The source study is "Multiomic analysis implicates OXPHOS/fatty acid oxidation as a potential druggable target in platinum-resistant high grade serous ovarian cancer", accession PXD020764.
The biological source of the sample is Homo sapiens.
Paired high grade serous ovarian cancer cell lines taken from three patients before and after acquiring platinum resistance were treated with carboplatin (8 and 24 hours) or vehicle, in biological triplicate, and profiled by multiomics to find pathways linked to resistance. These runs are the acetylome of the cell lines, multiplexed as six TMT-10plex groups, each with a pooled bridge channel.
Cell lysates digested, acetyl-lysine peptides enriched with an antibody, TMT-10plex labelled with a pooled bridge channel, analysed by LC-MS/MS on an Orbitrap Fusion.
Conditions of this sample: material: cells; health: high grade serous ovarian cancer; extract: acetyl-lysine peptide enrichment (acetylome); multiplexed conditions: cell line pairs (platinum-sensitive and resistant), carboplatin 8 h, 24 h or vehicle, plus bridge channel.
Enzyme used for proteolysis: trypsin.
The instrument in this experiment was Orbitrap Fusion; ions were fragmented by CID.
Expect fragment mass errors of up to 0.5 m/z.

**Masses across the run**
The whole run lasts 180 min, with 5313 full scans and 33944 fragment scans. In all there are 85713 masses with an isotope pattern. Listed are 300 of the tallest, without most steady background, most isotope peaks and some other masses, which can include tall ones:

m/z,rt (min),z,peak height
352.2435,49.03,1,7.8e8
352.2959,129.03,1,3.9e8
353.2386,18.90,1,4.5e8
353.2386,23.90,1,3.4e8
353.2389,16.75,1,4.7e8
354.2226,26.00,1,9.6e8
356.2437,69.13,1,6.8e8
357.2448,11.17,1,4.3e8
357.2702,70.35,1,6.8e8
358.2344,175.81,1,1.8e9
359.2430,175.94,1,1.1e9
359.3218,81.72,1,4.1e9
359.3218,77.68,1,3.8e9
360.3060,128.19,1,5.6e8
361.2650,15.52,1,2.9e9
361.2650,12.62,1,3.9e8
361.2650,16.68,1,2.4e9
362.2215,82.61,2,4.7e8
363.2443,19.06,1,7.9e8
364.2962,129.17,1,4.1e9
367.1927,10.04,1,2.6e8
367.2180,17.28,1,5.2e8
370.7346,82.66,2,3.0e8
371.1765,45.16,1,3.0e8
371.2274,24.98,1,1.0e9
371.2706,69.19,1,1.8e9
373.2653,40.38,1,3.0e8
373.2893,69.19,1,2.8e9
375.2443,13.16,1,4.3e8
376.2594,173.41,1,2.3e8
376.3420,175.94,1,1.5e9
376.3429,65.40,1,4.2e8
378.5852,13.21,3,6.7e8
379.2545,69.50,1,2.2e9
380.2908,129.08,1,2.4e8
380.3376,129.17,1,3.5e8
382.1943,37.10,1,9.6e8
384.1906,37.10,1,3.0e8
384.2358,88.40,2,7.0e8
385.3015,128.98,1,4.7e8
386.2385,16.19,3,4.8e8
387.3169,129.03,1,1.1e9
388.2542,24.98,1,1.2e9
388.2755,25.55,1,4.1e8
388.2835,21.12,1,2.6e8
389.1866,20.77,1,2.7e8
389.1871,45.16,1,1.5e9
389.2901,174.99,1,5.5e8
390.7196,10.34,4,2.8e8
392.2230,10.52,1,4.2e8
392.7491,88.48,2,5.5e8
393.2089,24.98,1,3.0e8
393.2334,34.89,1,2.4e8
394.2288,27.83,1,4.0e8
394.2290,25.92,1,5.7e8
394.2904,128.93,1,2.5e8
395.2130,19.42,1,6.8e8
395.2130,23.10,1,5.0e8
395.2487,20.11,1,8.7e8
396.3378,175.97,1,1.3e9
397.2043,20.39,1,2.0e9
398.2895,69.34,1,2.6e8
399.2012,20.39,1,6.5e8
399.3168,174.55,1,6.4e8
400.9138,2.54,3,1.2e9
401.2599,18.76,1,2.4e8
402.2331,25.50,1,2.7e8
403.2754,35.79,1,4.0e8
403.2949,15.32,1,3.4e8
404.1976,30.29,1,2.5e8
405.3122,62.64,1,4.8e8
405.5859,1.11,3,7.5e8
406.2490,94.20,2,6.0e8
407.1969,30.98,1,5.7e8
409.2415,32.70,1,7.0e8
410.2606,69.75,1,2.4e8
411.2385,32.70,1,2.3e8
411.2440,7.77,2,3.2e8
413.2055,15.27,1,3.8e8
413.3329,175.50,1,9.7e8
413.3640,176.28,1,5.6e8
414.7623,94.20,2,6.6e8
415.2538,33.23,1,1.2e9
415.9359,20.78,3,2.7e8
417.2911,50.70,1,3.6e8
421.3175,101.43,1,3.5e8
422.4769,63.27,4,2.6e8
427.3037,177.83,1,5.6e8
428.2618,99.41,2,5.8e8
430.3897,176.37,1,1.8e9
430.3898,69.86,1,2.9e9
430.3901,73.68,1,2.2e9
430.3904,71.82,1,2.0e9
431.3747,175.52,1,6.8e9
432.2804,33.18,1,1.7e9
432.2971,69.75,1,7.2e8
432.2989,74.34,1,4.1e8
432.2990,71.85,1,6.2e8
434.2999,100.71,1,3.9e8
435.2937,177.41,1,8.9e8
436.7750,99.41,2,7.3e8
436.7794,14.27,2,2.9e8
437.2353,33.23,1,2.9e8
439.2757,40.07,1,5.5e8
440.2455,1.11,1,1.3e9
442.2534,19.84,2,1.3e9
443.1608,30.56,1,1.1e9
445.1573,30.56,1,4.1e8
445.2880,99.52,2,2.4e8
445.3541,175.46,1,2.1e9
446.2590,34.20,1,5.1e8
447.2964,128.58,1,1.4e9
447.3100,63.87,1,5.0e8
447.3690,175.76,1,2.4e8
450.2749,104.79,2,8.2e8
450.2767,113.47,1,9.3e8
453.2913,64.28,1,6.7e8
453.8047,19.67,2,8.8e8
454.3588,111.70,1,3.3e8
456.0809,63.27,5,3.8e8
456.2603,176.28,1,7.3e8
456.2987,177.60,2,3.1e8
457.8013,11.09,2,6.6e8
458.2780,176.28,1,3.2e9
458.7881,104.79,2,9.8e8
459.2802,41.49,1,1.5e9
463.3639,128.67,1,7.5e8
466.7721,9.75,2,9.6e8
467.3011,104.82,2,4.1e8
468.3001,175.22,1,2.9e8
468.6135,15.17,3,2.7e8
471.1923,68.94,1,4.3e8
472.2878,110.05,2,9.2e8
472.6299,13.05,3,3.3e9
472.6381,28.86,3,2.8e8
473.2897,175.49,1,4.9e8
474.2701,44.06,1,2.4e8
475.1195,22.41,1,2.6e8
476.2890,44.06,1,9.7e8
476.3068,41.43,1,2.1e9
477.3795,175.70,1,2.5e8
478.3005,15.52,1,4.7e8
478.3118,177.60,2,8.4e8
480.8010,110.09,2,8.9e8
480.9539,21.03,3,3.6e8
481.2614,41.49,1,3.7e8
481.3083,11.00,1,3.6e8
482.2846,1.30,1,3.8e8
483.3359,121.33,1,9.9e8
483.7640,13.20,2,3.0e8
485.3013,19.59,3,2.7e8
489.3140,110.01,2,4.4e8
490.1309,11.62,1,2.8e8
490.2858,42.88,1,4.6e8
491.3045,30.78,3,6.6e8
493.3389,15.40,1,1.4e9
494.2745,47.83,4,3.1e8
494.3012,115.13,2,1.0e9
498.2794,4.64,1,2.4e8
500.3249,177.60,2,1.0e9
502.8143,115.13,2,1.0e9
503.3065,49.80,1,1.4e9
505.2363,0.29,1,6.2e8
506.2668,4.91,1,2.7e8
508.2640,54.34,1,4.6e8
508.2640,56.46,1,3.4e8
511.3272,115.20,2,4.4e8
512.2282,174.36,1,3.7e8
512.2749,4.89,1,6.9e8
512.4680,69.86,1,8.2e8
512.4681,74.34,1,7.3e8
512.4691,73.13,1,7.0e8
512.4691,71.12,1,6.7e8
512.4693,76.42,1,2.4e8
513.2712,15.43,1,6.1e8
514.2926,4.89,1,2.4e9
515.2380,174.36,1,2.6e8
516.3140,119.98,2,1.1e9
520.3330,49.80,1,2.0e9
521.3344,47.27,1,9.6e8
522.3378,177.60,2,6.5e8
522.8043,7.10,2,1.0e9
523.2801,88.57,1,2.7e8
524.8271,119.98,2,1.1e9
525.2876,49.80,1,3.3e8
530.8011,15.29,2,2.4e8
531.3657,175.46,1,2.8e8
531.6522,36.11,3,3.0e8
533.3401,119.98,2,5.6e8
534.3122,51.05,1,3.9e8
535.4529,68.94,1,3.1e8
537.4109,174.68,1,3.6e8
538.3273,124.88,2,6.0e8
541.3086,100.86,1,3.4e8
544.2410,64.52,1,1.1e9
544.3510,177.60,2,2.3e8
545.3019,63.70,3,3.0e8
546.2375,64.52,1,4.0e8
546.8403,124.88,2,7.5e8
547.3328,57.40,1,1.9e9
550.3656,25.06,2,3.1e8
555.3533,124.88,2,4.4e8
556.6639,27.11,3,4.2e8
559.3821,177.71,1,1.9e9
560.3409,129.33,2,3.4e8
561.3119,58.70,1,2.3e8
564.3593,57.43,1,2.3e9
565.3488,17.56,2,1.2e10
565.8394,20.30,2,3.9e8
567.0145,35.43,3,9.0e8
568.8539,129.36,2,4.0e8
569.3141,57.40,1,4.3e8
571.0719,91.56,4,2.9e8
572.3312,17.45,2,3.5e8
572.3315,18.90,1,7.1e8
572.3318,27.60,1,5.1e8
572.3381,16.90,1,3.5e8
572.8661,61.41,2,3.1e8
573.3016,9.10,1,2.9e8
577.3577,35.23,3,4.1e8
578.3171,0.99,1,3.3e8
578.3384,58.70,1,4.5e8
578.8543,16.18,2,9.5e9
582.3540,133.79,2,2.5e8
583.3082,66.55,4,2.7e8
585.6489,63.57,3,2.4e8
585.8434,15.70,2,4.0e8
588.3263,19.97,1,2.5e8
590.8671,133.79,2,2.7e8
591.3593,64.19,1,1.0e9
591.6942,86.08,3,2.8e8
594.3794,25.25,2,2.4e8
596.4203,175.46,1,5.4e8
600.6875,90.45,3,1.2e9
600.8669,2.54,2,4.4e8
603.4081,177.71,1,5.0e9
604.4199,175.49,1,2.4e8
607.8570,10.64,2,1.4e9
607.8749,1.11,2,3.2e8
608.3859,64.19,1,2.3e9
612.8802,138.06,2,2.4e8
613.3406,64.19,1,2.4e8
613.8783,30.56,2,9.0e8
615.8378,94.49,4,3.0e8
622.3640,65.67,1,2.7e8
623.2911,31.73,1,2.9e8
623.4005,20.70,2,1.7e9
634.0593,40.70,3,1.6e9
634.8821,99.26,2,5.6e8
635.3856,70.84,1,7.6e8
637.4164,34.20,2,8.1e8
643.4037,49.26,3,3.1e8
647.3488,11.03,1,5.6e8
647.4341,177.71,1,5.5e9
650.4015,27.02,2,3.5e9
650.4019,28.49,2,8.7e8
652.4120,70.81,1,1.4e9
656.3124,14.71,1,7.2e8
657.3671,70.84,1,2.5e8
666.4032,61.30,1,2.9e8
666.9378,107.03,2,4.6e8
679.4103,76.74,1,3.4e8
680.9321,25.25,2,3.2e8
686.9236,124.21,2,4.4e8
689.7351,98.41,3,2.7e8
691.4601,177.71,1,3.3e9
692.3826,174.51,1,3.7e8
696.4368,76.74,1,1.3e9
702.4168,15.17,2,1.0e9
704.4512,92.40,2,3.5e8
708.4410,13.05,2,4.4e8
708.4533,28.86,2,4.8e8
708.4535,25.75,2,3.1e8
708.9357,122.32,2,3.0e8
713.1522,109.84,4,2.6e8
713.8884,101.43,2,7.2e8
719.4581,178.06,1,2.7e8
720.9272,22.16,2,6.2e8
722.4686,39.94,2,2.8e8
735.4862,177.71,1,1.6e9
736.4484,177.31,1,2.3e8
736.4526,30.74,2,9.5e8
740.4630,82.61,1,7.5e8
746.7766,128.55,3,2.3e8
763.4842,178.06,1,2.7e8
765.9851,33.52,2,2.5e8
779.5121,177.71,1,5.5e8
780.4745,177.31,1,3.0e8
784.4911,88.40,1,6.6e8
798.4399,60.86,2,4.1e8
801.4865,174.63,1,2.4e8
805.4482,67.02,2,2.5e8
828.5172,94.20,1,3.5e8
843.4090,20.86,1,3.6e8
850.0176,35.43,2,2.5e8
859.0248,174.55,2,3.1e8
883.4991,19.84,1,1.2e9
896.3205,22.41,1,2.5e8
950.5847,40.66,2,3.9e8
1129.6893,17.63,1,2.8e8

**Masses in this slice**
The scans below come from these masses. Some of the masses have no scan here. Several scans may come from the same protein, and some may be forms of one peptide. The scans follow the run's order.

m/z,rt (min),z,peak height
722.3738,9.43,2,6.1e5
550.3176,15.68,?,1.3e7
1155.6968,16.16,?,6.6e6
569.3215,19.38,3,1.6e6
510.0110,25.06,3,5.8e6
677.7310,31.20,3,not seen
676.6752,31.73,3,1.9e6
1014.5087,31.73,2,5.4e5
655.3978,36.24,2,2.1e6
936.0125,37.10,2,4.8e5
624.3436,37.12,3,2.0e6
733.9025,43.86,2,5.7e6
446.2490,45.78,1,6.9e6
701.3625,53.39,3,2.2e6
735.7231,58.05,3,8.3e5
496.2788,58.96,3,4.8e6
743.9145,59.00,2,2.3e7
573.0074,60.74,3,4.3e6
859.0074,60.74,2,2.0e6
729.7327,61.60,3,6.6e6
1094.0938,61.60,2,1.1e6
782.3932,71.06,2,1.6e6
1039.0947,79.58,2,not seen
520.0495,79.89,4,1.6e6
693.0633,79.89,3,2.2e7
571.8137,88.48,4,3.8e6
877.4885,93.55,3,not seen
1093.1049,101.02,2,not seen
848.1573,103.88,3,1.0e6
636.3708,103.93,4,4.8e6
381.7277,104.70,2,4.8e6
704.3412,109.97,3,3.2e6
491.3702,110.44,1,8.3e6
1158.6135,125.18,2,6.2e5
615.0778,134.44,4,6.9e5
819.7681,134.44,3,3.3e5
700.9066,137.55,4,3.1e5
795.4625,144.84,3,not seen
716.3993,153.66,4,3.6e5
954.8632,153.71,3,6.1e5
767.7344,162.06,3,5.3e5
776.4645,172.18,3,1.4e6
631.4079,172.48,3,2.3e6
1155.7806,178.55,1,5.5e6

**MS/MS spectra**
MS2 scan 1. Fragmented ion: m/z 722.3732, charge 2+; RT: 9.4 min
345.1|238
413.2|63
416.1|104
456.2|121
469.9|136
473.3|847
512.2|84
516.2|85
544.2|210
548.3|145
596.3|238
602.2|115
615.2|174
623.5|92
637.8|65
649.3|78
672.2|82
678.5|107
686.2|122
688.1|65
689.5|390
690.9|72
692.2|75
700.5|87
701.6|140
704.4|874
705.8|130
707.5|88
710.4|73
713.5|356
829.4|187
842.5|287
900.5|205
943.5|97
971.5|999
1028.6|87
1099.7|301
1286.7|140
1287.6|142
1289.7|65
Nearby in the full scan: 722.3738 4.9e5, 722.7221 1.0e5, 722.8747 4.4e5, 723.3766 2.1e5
Assignment: [TMT6plex]-DAQAGK[Acetyl]EPGGSR
Match probability: 0.99
Annotation: b(7) = 971.5, y(5) = 473.3, precursor-H2O²⁺ = 713.5, y(11) = 1099.7, b(6) = 842.5, b(1) = 345.1, b(3) = 544.2, y(9) = 900.5, y(8) = 829.4, b(4) = 615.2, y(5)-NH3 = 456.2, y(6) = 602.2, b(2) = 416.1, a(7) = 943.5, y(10) = 1028.6, a(3) = 516.2, b(5) = 672.2

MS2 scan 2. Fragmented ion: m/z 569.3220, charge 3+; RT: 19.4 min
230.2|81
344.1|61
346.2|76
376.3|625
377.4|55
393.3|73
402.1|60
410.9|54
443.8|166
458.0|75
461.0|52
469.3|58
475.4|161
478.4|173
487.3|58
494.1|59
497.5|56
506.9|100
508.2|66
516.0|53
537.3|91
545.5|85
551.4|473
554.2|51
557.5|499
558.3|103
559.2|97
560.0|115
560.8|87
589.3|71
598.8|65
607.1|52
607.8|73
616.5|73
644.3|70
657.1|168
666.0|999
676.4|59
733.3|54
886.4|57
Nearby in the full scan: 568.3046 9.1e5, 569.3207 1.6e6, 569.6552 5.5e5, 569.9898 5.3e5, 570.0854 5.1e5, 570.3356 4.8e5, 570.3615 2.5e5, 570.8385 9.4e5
Assignment: [TMT6plex]-ANAEK[Acetyl]TSGSNVK[TMT6plex]
Match probability: 0.99
Annotation: b(11)²⁺ = 666.0, y(1) = 376.3, b(7)-H2O²⁺ = 478.4, b(6)²⁺ = 443.8, y(2) = 475.4, b(8)-H2O²⁺ = 506.9, y(8)-H2O²⁺ = 537.3, b(5)²⁺ = 393.3, b(10)²⁺ = 616.5, y(3) = 589.3, y(4) = 676.4, b(7)²⁺ = 487.3, b(6) = 886.4, y(1) isotope = 377.4, y(6)²⁺ = 410.9, y(5) = 733.3, b(8)²⁺ = 516.0

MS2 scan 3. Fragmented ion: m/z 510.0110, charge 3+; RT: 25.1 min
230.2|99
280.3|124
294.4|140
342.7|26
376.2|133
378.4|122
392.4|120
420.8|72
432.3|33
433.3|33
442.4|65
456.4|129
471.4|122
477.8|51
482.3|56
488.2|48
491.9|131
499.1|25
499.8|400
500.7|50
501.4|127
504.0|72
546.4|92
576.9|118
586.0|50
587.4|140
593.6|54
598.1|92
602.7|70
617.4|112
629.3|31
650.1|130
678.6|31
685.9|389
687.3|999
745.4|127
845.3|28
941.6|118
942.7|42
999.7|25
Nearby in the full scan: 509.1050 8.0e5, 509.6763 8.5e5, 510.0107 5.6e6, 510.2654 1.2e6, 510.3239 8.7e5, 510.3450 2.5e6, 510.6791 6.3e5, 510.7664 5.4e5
Assignment: [TMT6plex]-K[TMT6plex]PVGAAK[Acetyl]K[TMT6plex]
Match probability: 0.99
Annotation: b(1)²⁺ = 294.4, b(1) = 587.4, y(1) = 376.2, b(6)²⁺ = 491.9, b(5)²⁺ = 456.4, y(5) = 745.4, y(7)²⁺ = 471.4, b(3)²⁺ = 392.4, y(7) = 941.6, b(7)²⁺ = 576.9, y(3) = 617.4, y(4)³⁺ = 230.2, y(2) = 546.4, precursor-H2O³⁺ = 504.0, b(4)²⁺ = 420.8, y(7) isotope = 942.7, b(2)²⁺ = 342.7

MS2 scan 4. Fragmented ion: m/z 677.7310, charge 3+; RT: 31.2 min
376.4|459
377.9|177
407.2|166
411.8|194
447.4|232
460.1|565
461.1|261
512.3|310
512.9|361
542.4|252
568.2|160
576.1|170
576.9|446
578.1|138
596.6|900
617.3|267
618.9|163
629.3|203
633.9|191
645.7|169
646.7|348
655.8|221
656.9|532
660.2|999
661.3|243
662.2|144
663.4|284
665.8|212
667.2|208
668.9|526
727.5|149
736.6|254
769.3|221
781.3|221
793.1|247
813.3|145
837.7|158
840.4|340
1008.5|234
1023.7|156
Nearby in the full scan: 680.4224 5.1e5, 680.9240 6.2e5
Assignment: [TMT6plex]-GAPAAATAPAPTAHK[Acetyl]AK[TMT6plex]
Match probability: 0.99
Annotation: y(9)²⁺ = 596.6, y(1) = 376.4, b(8) = 840.4, y(7)²⁺ = 512.3, y(3) = 617.3, b(15)²⁺ = 793.1, b(10) = 1008.5, y(2) = 447.4, b(7) = 769.3, b(8)-H2O²⁺ = 411.8, y(4)²⁺ = 377.9, y(15)²⁺ = 837.7, y(7) = 1023.7

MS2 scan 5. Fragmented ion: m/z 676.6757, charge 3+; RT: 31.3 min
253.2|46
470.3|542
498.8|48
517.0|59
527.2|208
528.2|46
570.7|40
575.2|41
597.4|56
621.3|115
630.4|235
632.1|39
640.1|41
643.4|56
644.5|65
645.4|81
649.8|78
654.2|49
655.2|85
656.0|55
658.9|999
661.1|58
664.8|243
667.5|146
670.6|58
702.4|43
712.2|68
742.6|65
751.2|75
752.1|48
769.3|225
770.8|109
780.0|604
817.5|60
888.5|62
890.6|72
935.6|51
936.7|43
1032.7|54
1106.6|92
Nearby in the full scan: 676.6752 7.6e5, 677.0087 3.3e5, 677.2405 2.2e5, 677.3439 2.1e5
Assignment: [TMT6plex]-TWGQDAGSGK[Acetyl]GGQGPPTR
Match probability: 0.99
Annotation: b(11)²⁺ = 658.9, b(14)²⁺ = 780.0, y(4) = 470.3, b(10)²⁺ = 630.4, y(8) = 769.3, y(5) = 527.2, b(10)-H2O²⁺ = 621.3, b(14)-H2O²⁺ = 770.8, y(7) = 712.2, b(6) = 888.5, b(5) = 817.5, y(13)-H2O²⁺ = 597.4, y(5) isotope = 528.2, b(4) = 702.4, y(12)²⁺ = 570.7

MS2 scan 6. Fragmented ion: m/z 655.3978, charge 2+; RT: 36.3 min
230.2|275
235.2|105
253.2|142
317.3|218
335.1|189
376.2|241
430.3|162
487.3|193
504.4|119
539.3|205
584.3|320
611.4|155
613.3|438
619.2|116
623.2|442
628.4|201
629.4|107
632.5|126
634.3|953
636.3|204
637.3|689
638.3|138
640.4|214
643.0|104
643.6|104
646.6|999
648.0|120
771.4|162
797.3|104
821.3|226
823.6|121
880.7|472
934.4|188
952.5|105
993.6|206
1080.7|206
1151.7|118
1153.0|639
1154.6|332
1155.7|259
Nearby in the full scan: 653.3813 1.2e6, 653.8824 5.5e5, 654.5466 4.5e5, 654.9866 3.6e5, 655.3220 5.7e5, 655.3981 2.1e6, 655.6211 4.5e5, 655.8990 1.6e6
Assignment: [TMT6plex]-SLGK[Acetyl]NYK[TMT6plex]
Match probability: 0.80
Annotation: precursor-H2O²⁺ = 646.6, y(5) = 880.7, y(1) = 376.2, b(1) = 317.3, b(4)-NH3 = 640.4, y(6) = 993.6, y(2) = 539.3, y(3)-NH3 = 636.3, b(3) = 487.3, b(6) = 934.4, b(2) = 430.3, b(5) = 771.4, y(4) = 823.6

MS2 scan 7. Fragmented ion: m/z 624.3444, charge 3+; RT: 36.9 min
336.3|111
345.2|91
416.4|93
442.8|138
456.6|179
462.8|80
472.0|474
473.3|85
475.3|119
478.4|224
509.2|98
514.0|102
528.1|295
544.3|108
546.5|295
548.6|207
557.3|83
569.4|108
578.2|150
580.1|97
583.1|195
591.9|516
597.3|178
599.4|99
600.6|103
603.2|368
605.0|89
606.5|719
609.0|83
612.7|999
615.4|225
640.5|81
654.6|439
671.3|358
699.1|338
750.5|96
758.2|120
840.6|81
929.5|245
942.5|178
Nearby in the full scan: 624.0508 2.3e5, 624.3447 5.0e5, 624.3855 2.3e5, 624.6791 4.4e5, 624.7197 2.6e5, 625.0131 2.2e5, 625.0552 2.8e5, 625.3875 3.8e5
Assignment: [TMT6plex]-VLTANSNPSSPSAAK[Acetyl]R
Match probability: 0.90
Annotation: b(10)-H2O²⁺ = 591.9, y(9)²⁺ = 472.0, y(6) = 671.3, b(7) = 929.5, y(9) = 942.5, y(7) = 758.2, y(6)²⁺ = 336.3, b(8)²⁺ = 514.0, y(3) = 416.4, y(2) = 345.2, b(9)²⁺ or y(5)-NH3 = 557.3, b(11)-H2O²⁺ = 640.5, y(9)-H2O²⁺ = 462.8

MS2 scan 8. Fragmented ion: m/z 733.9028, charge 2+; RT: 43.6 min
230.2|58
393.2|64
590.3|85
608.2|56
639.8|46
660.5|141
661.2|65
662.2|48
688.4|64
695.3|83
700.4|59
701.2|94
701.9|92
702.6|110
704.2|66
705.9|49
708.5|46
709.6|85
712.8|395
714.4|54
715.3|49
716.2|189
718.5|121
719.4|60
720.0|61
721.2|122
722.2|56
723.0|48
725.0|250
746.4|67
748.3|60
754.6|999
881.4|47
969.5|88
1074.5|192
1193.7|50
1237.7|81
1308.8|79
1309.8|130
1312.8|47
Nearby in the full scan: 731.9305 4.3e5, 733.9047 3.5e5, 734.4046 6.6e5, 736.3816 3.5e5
Assignment: [TMT6plex]-YSQIC[Carbamidomethyl]AK[Acetyl]AVR
Match probability: 0.99
Annotation: precursor-H2O²⁺ = 725.0, y(9) = 1074.5, b(4) = 721.2, y(8)-H2O = 969.5, b(3)-H2O = 590.3, y(6) = 746.4, b(4)-NH3 = 704.2, b(1) = 393.2, b(3) = 608.2, b(4) isotope = 722.2, b(8) = 1193.7, b(5) = 881.4

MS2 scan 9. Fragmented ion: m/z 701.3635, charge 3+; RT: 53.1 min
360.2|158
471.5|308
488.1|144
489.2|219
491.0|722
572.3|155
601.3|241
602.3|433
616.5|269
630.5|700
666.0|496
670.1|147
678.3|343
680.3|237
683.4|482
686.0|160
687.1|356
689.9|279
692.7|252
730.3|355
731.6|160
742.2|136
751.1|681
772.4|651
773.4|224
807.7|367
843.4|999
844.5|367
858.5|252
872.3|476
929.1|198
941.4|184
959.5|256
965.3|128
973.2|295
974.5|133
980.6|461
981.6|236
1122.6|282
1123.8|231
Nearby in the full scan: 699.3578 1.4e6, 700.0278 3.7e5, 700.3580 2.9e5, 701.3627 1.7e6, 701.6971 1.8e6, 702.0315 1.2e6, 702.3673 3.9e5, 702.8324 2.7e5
Assignment: [TMT6plex]-EELEQTYHAK[Acetyl]LENAR
Match probability: 0.99
Annotation: y(7) = 843.4, y(8)²⁺ = 491.0, b(8)²⁺ = 630.5, b(10)²⁺ or y(12)²⁺ = 751.1, y(6) = 772.4, b(9)²⁺ = 666.0, y(14)²⁺ or b(12)²⁺ = 872.3, y(8) = 980.6, y(5) = 602.3, b(11)²⁺ or y(13)²⁺ = 807.7, y(7) isotope = 844.5, y(11)²⁺ = 687.1, b(4) = 730.3, b(7) = 1122.6, b(6) = 959.5, b(5) = 858.5, b(3) = 601.3, y(8) isotope = 981.6, y(6) isotope = 773.4, y(4) = 489.2, b(13)²⁺ = 929.1, b(6)-H2O = 941.4, y(3) = 360.2, y(9)²⁺ = 572.3, b(2) = 488.1

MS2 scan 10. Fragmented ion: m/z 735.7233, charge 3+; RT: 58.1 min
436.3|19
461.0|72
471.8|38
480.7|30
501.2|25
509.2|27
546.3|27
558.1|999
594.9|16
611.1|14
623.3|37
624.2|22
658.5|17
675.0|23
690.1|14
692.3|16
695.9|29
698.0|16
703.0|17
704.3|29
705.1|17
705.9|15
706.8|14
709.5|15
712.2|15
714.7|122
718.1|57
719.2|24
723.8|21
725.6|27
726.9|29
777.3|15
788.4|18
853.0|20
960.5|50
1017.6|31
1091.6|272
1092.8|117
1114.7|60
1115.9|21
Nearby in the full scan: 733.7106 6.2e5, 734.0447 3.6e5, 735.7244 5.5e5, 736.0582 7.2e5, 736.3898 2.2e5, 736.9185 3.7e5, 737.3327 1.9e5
Assignment: [TMT6plex]-TNIDESAMPPPPPQGVK[Acetyl]R
Match probability: 0.90
Annotation: y(10)²⁺ = 558.1, b(8) = 1091.6, y(8)²⁺ = 461.0, y(10) = 1114.7, b(7) = 960.5, y(11)²⁺ = 623.3, y(9) = 1017.6, y(9)²⁺ = 509.2, y(4) = 501.2, y(10) isotope = 1115.9

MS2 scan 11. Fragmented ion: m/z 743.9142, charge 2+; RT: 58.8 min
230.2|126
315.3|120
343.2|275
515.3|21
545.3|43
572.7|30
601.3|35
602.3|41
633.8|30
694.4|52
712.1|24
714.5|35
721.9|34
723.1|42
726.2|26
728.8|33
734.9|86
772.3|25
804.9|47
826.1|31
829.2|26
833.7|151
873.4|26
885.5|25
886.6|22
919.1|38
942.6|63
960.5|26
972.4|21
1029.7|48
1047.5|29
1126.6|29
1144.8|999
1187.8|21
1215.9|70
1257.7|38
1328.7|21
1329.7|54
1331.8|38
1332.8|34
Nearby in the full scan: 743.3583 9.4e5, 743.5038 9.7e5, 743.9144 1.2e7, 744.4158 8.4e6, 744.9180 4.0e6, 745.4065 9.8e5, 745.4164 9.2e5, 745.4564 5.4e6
Assignment: [TMT6plex]-LPSSTK[Acetyl]SGWPR
Match probability: 0.99
Annotation: y(10) = 1144.8, b(1) = 343.2, a(1) = 315.3, precursor-H2O²⁺ = 734.9, b(9) = 1215.9, y(8)-H2O = 942.6, y(9) = 1047.5, y(10)-H2O = 1126.6, b(6) = 885.5, y(4) = 515.3, a(9) = 1187.8

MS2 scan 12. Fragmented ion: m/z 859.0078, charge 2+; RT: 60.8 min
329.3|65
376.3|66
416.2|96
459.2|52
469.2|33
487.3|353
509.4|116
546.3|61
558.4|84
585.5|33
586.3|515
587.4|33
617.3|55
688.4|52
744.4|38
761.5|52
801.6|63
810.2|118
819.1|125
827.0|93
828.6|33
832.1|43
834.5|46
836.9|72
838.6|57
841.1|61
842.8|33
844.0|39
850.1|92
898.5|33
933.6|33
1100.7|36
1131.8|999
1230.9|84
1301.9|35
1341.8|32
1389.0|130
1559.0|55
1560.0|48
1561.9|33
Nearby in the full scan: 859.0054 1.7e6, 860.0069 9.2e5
Assignment: [TMT6plex]-VSAVPTNMAAK[Acetyl]K[TMT6plex]
Match probability: 0.99
Annotation: y(8) = 1131.8, b(4) = 586.3, b(3) = 487.3, y(11) = 1389.0, b(2) = 416.2, precursor-H2O²⁺ = 850.1, y(9) = 1230.9, a(4) = 558.4, y(1) = 376.3, b(1) = 329.3, y(5)-H2O = 801.6, y(2) = 546.3, y(3) = 617.3, y(4) = 688.4, a(3) = 459.2, b(9) = 1100.7, y(10) = 1301.9, b(3)-H2O = 469.2, b(7) = 898.5, b(4) isotope = 587.4, y(6) = 933.6, b(11) = 1341.8

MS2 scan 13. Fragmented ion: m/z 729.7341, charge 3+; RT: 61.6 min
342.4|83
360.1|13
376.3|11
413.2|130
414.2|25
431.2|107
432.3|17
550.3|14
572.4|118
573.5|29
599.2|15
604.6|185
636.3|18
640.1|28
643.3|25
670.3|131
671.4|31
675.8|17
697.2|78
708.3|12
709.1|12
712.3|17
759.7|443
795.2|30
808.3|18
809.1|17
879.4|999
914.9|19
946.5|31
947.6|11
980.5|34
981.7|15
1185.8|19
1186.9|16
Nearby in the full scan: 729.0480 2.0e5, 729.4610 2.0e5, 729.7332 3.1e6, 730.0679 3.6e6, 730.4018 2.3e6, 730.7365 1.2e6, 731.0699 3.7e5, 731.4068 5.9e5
Assignment: [Acetyl]-SETAPAAPAAAPPAEK[Acetyl]APVK[TMT6plex]
Match probability: 0.99
Annotation: y(16)²⁺ = 879.4, y(13)²⁺ = 759.7, y(9)²⁺ or y(17)-NH3³⁺ = 604.6, b(7) = 670.3, b(4)-H2O = 413.2, y(3) = 572.4, b(4) = 431.2, b(11) = 980.5, b(7) isotope = 671.4, y(14)²⁺ = 795.2, y(3) isotope = 573.5, y(10)²⁺ = 640.1, y(4) = 643.3, b(4)-H2O isotope = 414.2, b(4) isotope = 432.3, b(6) = 599.2, b(3) = 360.1

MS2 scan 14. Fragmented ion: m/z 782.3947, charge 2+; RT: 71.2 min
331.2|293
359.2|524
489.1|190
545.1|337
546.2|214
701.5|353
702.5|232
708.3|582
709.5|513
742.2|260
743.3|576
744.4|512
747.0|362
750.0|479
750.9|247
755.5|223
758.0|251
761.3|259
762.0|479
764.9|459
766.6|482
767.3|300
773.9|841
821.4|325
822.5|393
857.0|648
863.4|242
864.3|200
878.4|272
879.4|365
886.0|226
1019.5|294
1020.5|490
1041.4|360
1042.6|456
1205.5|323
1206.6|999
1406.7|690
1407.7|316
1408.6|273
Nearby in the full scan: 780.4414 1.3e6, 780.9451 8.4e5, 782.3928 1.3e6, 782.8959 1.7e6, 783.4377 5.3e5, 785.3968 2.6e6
Assignment: [TMT6plex]-EWYIGYYQGR
Match probability: 0.99
Annotation: b(3) = 708.3, y(6) = 743.3, b(1) = 359.2, b(6) = 1041.4, b(2) = 545.1, b(4) = 821.4, y(9) = 1205.5, y(8) = 1019.5, a(1) = 331.2, b(5) = 878.4

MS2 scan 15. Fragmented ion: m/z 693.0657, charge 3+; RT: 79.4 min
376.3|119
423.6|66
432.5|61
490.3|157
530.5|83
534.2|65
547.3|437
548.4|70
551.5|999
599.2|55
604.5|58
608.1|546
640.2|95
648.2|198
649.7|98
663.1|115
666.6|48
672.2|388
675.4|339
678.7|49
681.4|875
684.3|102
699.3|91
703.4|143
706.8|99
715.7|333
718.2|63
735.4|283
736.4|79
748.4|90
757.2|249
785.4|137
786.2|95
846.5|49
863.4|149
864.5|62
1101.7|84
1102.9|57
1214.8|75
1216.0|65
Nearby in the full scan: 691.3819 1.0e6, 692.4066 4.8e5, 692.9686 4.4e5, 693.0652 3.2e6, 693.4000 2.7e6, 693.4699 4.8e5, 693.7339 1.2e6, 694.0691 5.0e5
Assignment: [TMT6plex]-INFVGGNK[Acetyl]LQSTGNK[TMT6plex]
Match probability: 0.99
Annotation: b(8)²⁺ = 551.5, b(9)²⁺ = 608.1, y(3) = 547.3, b(10)²⁺ = 672.2, a(4) = 675.4, b(11)²⁺ = 715.7, y(5) = 735.4, y(4) = 648.2, y(2) = 490.3, y(6) = 863.4, b(4) = 703.4, b(13)-H2O²⁺ = 785.4, y(1) = 376.3, b(10)-H2O²⁺ = 663.1, b(11)-NH3²⁺ or b(11)-H2O²⁺ = 706.8, b(8) = 1101.7, y(5) isotope = 736.4, b(9) = 1214.8, y(3) isotope = 548.4, b(9) isotope = 1216.0, y(6) isotope = 864.5, b(3) = 604.5, b(8) isotope = 1102.9, y(6)-NH3 = 846.5

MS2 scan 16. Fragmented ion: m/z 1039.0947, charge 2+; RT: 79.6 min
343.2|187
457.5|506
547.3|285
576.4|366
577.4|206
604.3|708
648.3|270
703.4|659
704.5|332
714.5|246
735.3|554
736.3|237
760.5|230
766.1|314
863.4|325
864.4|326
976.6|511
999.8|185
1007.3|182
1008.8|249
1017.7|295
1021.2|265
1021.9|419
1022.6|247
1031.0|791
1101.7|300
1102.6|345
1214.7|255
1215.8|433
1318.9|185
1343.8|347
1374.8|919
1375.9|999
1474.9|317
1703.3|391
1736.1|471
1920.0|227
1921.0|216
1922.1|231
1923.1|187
Same neutral mass as scan 15, at another charge and at about the same time. Shared peaks include that scan's b(3), b(4), b(8), b(9), y(3), y(4), y(5) and y(6).
Assignment: [TMT6plex]-INFVGGNK[Acetyl]LQSTGNK[TMT6plex]
Match probability: 0.99
Annotation: y(11) = 1374.8, precursor-NH3²⁺ = 1031.0, b(3) = 604.3, b(4) = 703.4, y(5) = 735.3, y(7) = 976.6, a(3) = 576.4, b(4) isotope = 704.5, y(6) = 863.4, b(12)²⁺ = 766.1, b(8) = 1101.7, y(3) = 547.3, y(4) = 648.3, b(9) = 1214.7, y(5) isotope = 736.3, b(5) = 760.5, b(1) = 343.2

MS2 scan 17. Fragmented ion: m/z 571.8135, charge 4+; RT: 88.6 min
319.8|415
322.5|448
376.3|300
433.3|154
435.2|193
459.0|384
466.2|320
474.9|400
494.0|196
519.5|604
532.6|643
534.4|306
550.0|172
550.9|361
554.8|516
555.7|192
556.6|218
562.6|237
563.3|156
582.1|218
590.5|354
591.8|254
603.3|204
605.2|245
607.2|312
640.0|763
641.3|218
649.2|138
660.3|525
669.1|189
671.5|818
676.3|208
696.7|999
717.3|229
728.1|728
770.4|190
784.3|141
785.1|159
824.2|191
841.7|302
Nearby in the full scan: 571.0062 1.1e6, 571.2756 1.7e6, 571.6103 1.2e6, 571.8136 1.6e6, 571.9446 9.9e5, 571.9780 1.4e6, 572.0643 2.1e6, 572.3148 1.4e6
Assignment: [TMT6plex]-RHDYWLLAGIINHGYAR
Match probability: 0.99
Annotation: b(9)²⁺ = 671.5, b(10)²⁺ = 728.1, b(3)²⁺ = 319.8, b(6)²⁺ = 550.9, y(4) = 466.2, b(13)³⁺ or b(7)²⁺ = 607.2, b(12)²⁺ = 841.7, y(6) = 717.3, y(5) = 603.3, y(14)²⁺ = 824.2, y(14)³⁺ = 550.0, b(11)²⁺ or b(4)-NH3 = 784.3, y(12)²⁺ = 649.2

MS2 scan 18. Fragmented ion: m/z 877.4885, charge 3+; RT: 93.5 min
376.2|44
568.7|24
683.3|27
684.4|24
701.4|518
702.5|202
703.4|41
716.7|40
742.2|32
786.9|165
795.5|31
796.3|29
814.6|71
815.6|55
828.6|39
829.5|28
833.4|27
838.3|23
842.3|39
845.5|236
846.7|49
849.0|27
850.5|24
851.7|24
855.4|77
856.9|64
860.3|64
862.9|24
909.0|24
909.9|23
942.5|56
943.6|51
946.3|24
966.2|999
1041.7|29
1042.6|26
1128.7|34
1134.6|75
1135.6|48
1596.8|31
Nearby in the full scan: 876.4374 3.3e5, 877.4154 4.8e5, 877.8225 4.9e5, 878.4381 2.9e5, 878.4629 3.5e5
Assignment: [TMT6plex]-GTEC[Carbamidomethyl]VK[Acetyl]STPVTSAVQIPEVK[TMT6plex]
Match probability: 0.90
Annotation: y(4) = 701.4, y(4) isotope = 702.5, b(8) = 1134.6, y(5) = 814.6, y(6) = 942.5, b(8) isotope = 1135.6, y(1) = 376.2, b(13)²⁺ = 795.5, y(7) = 1041.7, b(15)²⁺ = 909.0

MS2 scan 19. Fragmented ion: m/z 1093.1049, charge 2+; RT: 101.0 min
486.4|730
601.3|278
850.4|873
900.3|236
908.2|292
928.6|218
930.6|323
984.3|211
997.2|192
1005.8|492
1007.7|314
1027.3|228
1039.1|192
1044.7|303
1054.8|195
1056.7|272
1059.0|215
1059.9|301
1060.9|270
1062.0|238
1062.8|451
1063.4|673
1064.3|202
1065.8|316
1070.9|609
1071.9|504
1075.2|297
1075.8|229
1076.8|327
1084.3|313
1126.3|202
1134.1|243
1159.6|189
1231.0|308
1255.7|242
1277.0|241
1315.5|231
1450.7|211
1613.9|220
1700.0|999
Assignment: [TMT6plex]-RGEK[Acetyl]GEVVETVEDVIVR
Match probability: 0.99
Annotation: b(13) = 1700.0, y(4) = 486.4, y(8) = 930.6, precursor-H2O²⁺ = 1084.3, y(5) = 601.3, b(9) = 1255.7, b(14)²⁺ or y(16)²⁺ = 900.3, y(14) = 1613.9, b(6) = 928.6

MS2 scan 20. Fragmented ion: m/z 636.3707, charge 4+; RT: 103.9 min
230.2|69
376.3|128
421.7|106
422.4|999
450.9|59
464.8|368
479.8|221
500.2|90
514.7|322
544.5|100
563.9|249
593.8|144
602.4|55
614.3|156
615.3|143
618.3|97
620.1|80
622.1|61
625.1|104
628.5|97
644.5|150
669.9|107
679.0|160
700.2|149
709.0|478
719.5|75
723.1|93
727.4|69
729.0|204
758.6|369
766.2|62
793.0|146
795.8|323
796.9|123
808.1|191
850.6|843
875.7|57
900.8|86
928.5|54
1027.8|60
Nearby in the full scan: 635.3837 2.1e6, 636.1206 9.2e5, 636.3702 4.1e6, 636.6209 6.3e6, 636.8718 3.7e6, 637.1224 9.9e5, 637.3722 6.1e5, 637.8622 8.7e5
Assignment: [TMT6plex]-RGEK[Acetyl]GEVVETVEDVIVRK[TMT6plex]
Match probability: 0.99
Annotation: y(5)²⁺ = 422.4, b(13)²⁺ = 850.6, y(10)²⁺ = 709.0, y(11)²⁺ = 758.6, b(6)²⁺ = 464.8, b(7)²⁺ = 514.7, b(8)²⁺ = 563.9, y(6)²⁺ = 479.8, y(12)²⁺ = 808.1, b(10)²⁺ = 679.0, y(3)-NH3 = 614.3, y(9)²⁺ = 644.5, b(12)²⁺ = 793.0, y(8)²⁺ = 593.8, y(1) = 376.3, b(10)-H2O²⁺ = 669.9, y(7)²⁺ or a(3) = 544.5, b(9)²⁺ = 628.5, b(17)³⁺ = 723.1, b(11)-H2O²⁺ = 719.5, y(4)-NH3 = 727.4, b(7) = 1027.8, b(6) = 928.5

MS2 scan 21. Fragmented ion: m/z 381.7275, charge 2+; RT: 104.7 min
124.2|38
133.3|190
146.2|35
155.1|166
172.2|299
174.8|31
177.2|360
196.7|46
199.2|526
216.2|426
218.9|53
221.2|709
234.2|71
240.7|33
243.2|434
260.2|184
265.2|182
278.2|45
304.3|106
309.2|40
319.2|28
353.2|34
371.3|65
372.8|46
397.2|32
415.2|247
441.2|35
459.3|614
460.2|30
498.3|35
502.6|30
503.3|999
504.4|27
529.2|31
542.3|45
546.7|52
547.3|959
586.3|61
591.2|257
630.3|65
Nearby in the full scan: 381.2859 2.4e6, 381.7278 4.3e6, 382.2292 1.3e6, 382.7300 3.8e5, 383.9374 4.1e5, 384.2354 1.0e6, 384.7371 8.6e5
Assignment: no peptide assigned

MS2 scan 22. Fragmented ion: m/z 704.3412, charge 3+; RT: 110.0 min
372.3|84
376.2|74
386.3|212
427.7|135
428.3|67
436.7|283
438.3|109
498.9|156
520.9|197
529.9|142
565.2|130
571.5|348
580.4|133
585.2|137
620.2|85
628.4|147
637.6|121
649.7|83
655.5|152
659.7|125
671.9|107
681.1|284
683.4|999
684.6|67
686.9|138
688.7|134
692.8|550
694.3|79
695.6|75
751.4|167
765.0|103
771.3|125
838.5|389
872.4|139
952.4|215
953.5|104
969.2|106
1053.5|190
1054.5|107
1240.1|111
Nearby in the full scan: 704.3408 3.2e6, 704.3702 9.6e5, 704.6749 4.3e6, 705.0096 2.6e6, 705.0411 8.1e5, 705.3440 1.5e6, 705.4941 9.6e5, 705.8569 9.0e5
Assignment: [TMT6plex]-AHFWTWTNSWENFR
Match probability: 0.99
Annotation: y(6) or b(11)²⁺ = 838.5, b(7)-H2O²⁺ = 571.5, b(9)²⁺ = 681.1, b(5)²⁺ = 436.7, y(7) = 952.4, b(4)²⁺ = 386.3, y(8) = 1053.5, y(5) = 751.4, b(8)-H2O²⁺ = 628.4, b(6)²⁺ = 529.9, b(5) = 872.4, b(3) = 585.2, b(7)²⁺ = 580.4, y(4) = 565.2, b(4) = 771.3, b(8)²⁺ = 637.6, b(2) = 438.3, y(8) isotope = 1054.5, b(9)-H2O²⁺ = 671.9, b(13)²⁺ = 969.2, y(7) isotope = 953.5, b(10)-H2O²⁺ = 765.0, y(9)²⁺ = 620.2, y(5)²⁺ = 376.2

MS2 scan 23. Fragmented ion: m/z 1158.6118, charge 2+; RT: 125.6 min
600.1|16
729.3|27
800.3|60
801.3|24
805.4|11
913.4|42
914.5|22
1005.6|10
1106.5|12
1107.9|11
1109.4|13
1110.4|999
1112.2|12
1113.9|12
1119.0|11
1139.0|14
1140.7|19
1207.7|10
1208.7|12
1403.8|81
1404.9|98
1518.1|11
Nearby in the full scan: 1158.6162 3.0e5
Assignment: [Acetyl]-SVELEEALPVTTAEGMAK[Acetyl]K[TMT6plex]
Match probability: 0.90
Annotation: y(11) = 1403.8, b(7) = 800.3, b(8) = 913.4, b(6) = 729.3, b(7) isotope = 801.3, b(8) isotope = 914.5, y(8) = 1106.5, y(5) = 805.4

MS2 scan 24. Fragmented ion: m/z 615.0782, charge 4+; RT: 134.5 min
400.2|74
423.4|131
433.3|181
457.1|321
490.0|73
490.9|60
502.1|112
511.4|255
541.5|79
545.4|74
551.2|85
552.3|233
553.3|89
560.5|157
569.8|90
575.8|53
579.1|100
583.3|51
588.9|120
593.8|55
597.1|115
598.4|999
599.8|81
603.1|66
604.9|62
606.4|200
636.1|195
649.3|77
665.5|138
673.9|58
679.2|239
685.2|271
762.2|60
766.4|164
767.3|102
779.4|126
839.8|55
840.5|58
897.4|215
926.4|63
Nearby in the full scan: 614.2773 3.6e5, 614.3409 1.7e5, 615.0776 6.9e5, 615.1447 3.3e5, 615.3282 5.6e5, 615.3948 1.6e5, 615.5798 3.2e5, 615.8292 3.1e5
Assignment: [TMT6plex]-RNDYVHALVAYFNIEFTR
Match probability: 0.99
Annotation: b(13)³⁺ or b(3)-NH3 = 598.4, b(10)³⁺ = 457.1, b(10)²⁺ = 685.2, y(4) = 552.3, b(13)²⁺ = 897.4, b(11)²⁺ = 766.4, y(5) = 665.5, y(3) = 423.4, y(6) = 779.4, y(4) isotope = 553.3, b(8)²⁺ = 599.8, y(8)²⁺ = 545.4, y(7) = 926.4

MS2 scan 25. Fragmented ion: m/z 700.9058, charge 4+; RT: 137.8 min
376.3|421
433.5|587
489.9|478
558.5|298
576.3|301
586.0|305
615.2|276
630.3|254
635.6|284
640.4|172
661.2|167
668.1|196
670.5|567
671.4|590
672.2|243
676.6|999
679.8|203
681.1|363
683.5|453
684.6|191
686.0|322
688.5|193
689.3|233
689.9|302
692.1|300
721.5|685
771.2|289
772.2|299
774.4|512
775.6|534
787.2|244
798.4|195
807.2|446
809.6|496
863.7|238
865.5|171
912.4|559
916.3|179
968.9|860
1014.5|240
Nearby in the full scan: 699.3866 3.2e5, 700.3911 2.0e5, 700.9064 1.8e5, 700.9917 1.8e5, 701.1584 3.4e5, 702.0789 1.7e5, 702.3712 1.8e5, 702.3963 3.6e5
Assignment: [TMT6plex]-VTTGSVPVSMATVIIHIPQYTK[TMT6plex]
Match probability: 0.99
Annotation: y(16)³⁺ = 676.6, b(17)²⁺ = 968.9, b(16)²⁺ = 912.4, b(6) = 774.4, y(6)²⁺ = 489.9, y(12)²⁺ = 807.2, y(1) = 376.3, b(12)²⁺ = 681.1, y(7)²⁺ = 558.5, y(8)²⁺ = 615.2, b(11)²⁺ = 630.3, b(14)²⁺ = 787.2, y(16)²⁺ = 1014.5, y(13)-H2O²⁺ = 863.7, y(14)²⁺ = 916.3, y(3) = 640.4, y(5) = 865.5

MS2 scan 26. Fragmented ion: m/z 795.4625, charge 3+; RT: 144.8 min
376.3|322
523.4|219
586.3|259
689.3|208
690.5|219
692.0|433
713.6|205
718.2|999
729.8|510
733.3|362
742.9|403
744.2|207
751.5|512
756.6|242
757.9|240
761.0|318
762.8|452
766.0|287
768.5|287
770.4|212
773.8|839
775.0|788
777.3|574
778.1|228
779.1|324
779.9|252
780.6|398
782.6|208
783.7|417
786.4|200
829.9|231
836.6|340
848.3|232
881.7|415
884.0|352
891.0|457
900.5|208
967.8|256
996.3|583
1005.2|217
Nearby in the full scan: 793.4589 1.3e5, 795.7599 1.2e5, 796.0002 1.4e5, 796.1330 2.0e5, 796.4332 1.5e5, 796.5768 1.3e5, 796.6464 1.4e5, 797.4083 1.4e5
Assignment: [TMT6plex]-LLWSVQVDHQLFALEK[TMT6plex]
Match probability: 0.90
Annotation: b(13)²⁺ = 884.0, y(5) = 836.6, y(11)²⁺ = 779.1, y(1) = 376.3, b(11)-H2O²⁺ = 766.0, b(8)²⁺ = 586.3, b(15)²⁺ = 1005.2, y(4) = 689.3

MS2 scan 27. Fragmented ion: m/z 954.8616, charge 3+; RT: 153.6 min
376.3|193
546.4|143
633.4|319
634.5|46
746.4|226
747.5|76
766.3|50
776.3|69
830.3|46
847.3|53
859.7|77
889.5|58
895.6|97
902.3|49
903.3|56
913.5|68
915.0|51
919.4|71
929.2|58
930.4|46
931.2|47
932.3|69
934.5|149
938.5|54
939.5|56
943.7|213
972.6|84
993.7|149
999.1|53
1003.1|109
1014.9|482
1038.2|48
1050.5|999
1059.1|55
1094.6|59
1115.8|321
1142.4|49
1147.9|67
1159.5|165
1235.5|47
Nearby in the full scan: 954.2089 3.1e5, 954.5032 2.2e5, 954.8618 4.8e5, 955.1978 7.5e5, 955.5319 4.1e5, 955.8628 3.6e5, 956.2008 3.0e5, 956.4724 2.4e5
Assignment: [TMT6plex]-EVSDGIIAPGYEEEALTILSK[Acetyl]K[TMT6plex]
Match probability: 0.90
Annotation: b(8) = 1014.9, b(19)²⁺ = 1115.8, y(3) = 633.4, y(4) = 746.4, y(1) = 376.3, b(20)²⁺ or y(19)²⁺ = 1159.5, b(17)-H2O²⁺ = 993.7, y(2) = 546.4, b(15)²⁺ = 895.6, y(5) = 859.7, y(4) isotope = 747.5, b(18)²⁺ = 1059.1, y(3) isotope = 634.5, b(6) = 830.3

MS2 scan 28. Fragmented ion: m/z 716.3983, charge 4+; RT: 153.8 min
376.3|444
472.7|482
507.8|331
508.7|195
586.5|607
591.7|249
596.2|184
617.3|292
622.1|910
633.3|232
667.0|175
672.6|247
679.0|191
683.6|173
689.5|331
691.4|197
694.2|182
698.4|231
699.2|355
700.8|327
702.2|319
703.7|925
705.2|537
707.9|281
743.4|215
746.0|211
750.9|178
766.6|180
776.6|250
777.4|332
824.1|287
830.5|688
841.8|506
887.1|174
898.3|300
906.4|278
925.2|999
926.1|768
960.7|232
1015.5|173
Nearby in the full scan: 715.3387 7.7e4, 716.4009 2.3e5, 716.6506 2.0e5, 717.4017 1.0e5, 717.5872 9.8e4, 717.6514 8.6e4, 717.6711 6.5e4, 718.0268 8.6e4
Same neutral mass as scan 27, in a different charge state and at about the same time. Shared peaks include scan 27's b(6), y(1) and y(3).
Assignment: [TMT6plex]-EVSDGIIAPGYEEEALTILSK[Acetyl]K[TMT6plex]
Match probability: 0.90
Annotation: y(14)²⁺ = 925.2, b(6) = 830.5, y(1) = 376.3, y(14)³⁺ = 617.3, y(6) or y(15)²⁺ = 960.7, y(3) = 633.3, y(11)²⁺ = 766.6

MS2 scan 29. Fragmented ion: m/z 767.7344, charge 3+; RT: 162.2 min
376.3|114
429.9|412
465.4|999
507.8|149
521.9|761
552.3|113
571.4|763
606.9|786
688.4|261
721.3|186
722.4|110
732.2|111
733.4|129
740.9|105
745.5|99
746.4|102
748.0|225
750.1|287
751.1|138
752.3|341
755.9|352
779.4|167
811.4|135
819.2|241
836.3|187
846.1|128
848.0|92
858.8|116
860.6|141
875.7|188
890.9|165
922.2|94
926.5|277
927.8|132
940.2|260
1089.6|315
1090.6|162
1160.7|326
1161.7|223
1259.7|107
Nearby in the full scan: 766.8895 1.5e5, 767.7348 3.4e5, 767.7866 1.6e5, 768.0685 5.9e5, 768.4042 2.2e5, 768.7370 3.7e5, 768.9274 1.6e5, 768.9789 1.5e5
Against scan 24, this peptide measures about 156.10 Da lighter. The peaks in common include that scan's y(4), y(6) and y(7). Shifted by that mass, divided by the ion's charge: scan 24's b(8)²⁺ to 521.9 (b(7)²⁺ here), b(10)²⁺ to 606.9 (b(9)²⁺ here), b(11)²⁺ to 688.4 (b(10)²⁺ here), b(13)²⁺ to 819.2 (b(12)²⁺ here).
Assignment: [TMT6plex]-NDYVHALVAYFNIEFTR
Match probability: 0.99
Annotation: b(6)²⁺ = 465.4, b(9)²⁺ = 606.9, b(8)²⁺ = 571.4, b(7)²⁺ = 521.9, b(5)²⁺ = 429.9, y(9) = 1160.7, y(8) = 1089.6, y(7) = 926.5, b(10)²⁺ = 688.4, b(14)²⁺ = 940.2, b(12)²⁺ = 819.2, y(9) isotope = 1161.7, b(13)²⁺ = 875.7, b(4) = 721.3, y(6) = 779.4, y(8) isotope = 1090.6, y(4) = 552.3, y(10) = 1259.7, y(15)²⁺ = 922.2

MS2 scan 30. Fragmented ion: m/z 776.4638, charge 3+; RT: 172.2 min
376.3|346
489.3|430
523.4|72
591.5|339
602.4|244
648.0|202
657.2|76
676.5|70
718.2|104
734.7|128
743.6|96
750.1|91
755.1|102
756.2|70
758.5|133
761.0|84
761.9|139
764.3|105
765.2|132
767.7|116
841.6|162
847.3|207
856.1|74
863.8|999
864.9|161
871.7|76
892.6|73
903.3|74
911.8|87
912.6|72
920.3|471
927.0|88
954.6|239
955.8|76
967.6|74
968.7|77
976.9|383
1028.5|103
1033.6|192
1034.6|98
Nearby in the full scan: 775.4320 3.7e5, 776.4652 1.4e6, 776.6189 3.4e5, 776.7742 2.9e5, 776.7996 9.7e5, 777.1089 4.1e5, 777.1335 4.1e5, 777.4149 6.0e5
Assignment: [TMT6plex]-DQLALAIGK[Acetyl]LGENMILK[TMT6plex]
Match probability: 0.99
Annotation: b(14)²⁺ = 863.8, b(15)²⁺ = 920.3, y(2) = 489.3, b(16)²⁺ = 976.9, y(1) = 376.3, b(9)²⁺ = 591.5, y(3) = 602.4, b(7) = 954.6, b(10)²⁺ = 648.0, y(7) = 1033.6, b(6) = 841.6, y(7) isotope = 1034.6, b(4) = 657.2, b(7) isotope = 955.8, y(14)²⁺ = 871.7, b(16)-H2O²⁺ = 967.6, b(11)²⁺ = 676.5

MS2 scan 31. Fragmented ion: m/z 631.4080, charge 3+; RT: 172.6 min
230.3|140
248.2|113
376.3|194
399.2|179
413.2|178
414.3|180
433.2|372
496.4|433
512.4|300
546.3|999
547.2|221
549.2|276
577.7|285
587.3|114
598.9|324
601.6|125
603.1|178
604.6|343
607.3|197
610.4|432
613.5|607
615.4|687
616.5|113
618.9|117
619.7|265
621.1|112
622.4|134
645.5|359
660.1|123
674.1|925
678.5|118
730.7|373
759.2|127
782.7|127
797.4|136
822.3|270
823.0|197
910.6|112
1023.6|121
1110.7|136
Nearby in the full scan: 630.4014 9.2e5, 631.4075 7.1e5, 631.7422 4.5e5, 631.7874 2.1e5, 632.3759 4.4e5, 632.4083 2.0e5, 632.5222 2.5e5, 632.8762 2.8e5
Assignment: [TMT6plex]-LNLQVLLSHVLGK[TMT6plex]
Match probability: 0.99
Annotation: y(3) = 546.3, b(10)²⁺ = 674.1, b(9)-H2O²⁺ = 615.4, b(11)²⁺ = 730.7, y(2) = 433.2, y(4) = 645.5, b(7)²⁺ = 512.4, y(3) isotope = 547.2, y(1) = 376.3, y(9)³⁺ or b(5)²⁺ = 399.2, b(8) = 1110.7, b(5) = 797.4, y(5) = 782.7, b(12)²⁺ = 759.2, b(7) = 1023.6, b(6) = 910.6

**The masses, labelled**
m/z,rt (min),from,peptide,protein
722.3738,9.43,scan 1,[TMT6plex]-DAQAGK[Acetyl]EPGGSR,TP53
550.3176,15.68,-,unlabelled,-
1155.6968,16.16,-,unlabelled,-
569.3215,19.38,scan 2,[TMT6plex]-ANAEK[Acetyl]TSGSNVK[TMT6plex],ATP5F1E
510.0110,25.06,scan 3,[TMT6plex]-K[TMT6plex]PVGAAK[Acetyl]K[TMT6plex],H1-2
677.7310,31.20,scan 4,[TMT6plex]-GAPAAATAPAPTAHK[Acetyl]AK[TMT6plex],H1-10
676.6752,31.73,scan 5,[TMT6plex]-TWGQDAGSGK[Acetyl]GGQGPPTR,JADE2
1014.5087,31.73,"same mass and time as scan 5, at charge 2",[TMT6plex]-TWGQDAGSGK[Acetyl]GGQGPPTR,JADE2
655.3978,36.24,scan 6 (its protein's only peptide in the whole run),[TMT6plex]-SLGK[Acetyl]NYK[TMT6plex] (uncertain),"VGLL4, if the peptide is right (rests on one peptide)"
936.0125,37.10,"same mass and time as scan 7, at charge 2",[TMT6plex]-VLTANSNPSSPSAAK[Acetyl]R,MRGBP
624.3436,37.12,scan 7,[TMT6plex]-VLTANSNPSSPSAAK[Acetyl]R,MRGBP
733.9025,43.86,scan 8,[TMT6plex]-YSQIC[Carbamidomethyl]AK[Acetyl]AVR,ATP5F1E
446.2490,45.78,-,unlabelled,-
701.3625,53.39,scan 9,[TMT6plex]-EELEQTYHAK[Acetyl]LENAR,LMNB1
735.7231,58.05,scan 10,[TMT6plex]-TNIDESAMPPPPPQGVK[Acetyl]R,RAD21
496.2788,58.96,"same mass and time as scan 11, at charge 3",[TMT6plex]-LPSSTK[Acetyl]SGWPR,JADE2
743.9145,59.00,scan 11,[TMT6plex]-LPSSTK[Acetyl]SGWPR,JADE2
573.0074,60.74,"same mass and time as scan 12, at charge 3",[TMT6plex]-VSAVPTNMAAK[Acetyl]K[TMT6plex],ZFR
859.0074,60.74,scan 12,[TMT6plex]-VSAVPTNMAAK[Acetyl]K[TMT6plex],ZFR
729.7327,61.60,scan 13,[Acetyl]-SETAPAAPAAAPPAEK[Acetyl]APVK[TMT6plex],H1-2
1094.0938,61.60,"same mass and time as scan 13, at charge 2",[Acetyl]-SETAPAAPAAAPPAEK[Acetyl]APVK[TMT6plex],H1-2
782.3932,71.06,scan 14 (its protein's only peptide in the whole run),[TMT6plex]-EWYIGYYQGR,SH3BP4 (rests on one peptide)
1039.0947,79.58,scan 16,[TMT6plex]-INFVGGNK[Acetyl]LQSTGNK[TMT6plex],ZFR
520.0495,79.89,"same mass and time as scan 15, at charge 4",[TMT6plex]-INFVGGNK[Acetyl]LQSTGNK[TMT6plex],ZFR
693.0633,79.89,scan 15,[TMT6plex]-INFVGGNK[Acetyl]LQSTGNK[TMT6plex],ZFR
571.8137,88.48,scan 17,[TMT6plex]-RHDYWLLAGIINHGYAR,CHD4
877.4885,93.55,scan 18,[TMT6plex]-GTEC[Carbamidomethyl]VK[Acetyl]STPVTSAVQIPEVK[TMT6plex],ZFR
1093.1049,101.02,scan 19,[TMT6plex]-RGEK[Acetyl]GEVVETVEDVIVR,BRD8
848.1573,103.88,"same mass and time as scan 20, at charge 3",[TMT6plex]-RGEK[Acetyl]GEVVETVEDVIVRK[TMT6plex],BRD8
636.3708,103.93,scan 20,[TMT6plex]-RGEK[Acetyl]GEVVETVEDVIVRK[TMT6plex],BRD8
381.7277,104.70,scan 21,unlabelled,-
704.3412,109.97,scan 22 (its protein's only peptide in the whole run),[TMT6plex]-AHFWTWTNSWENFR,GALNS (rests on one peptide)
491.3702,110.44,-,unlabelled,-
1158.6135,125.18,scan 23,[Acetyl]-SVELEEALPVTTAEGMAK[Acetyl]K[TMT6plex],H1-10
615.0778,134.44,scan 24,[TMT6plex]-RNDYVHALVAYFNIEFTR,PRMT1
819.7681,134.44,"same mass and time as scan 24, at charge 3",[TMT6plex]-RNDYVHALVAYFNIEFTR,PRMT1
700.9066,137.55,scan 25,[TMT6plex]-VTTGSVPVSMATVIIHIPQYTK[TMT6plex],ITGA2
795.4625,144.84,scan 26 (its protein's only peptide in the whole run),[TMT6plex]-LLWSVQVDHQLFALEK[TMT6plex],ITFG2 (rests on one peptide)
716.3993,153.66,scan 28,[TMT6plex]-EVSDGIIAPGYEEEALTILSK[Acetyl]K[TMT6plex],ATIC
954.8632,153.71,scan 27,[TMT6plex]-EVSDGIIAPGYEEEALTILSK[Acetyl]K[TMT6plex],ATIC
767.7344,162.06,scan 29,[TMT6plex]-NDYVHALVAYFNIEFTR,PRMT1
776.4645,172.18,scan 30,[TMT6plex]-DQLALAIGK[Acetyl]LGENMILK[TMT6plex],TSFM
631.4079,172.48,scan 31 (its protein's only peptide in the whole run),[TMT6plex]-LNLQVLLSHVLGK[TMT6plex],PDE4DIP (or a close relative) (rests on one peptide)
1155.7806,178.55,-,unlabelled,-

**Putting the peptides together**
- Scans 2 and 8: 2 peptides of ATP synthase F(1) complex subunit epsilon, mitochondrial (ATP5F1E, P56381). These scans cover residues 15-24 and 33-44 of its 51 residues.
- Scans 3 and 13: 2 peptides of Histone H1.2 (H1-2, P16403). These scans cover residues 2-21 and 130-137 of its 213 residues.
- Scans 4 and 23: 2 peptides of Histone H1.10 (H1-10, Q92522). These scans cover residues 2-20 and 129-145 of its 213 residues.
- Scans 5 and 11: 2 peptides of E3 ubiquitin-protein ligase Jade-2 (JADE2, Q9NQC1). These scans cover residues 33-43 and 628-645 of its 790 residues.
- Scans 12, 15, 16 and 18: 3 peptides of Zinc finger RNA-binding protein (ZFR, Q96KR1). These scans cover residues 485-496, 502-516 and 522-541 of its 1074 residues.
- Scans 19 and 20: 2 peptides of Bromodomain-containing protein 8 (BRD8, Q9H0E9). These scans cover residues 82-99 of its 1235 residues.
- Scans 24 and 29: 2 peptides of Protein arginine N-methyltransferase 1 (PRMT1, Q99873). These scans cover residues 277-294 of its 371 residues.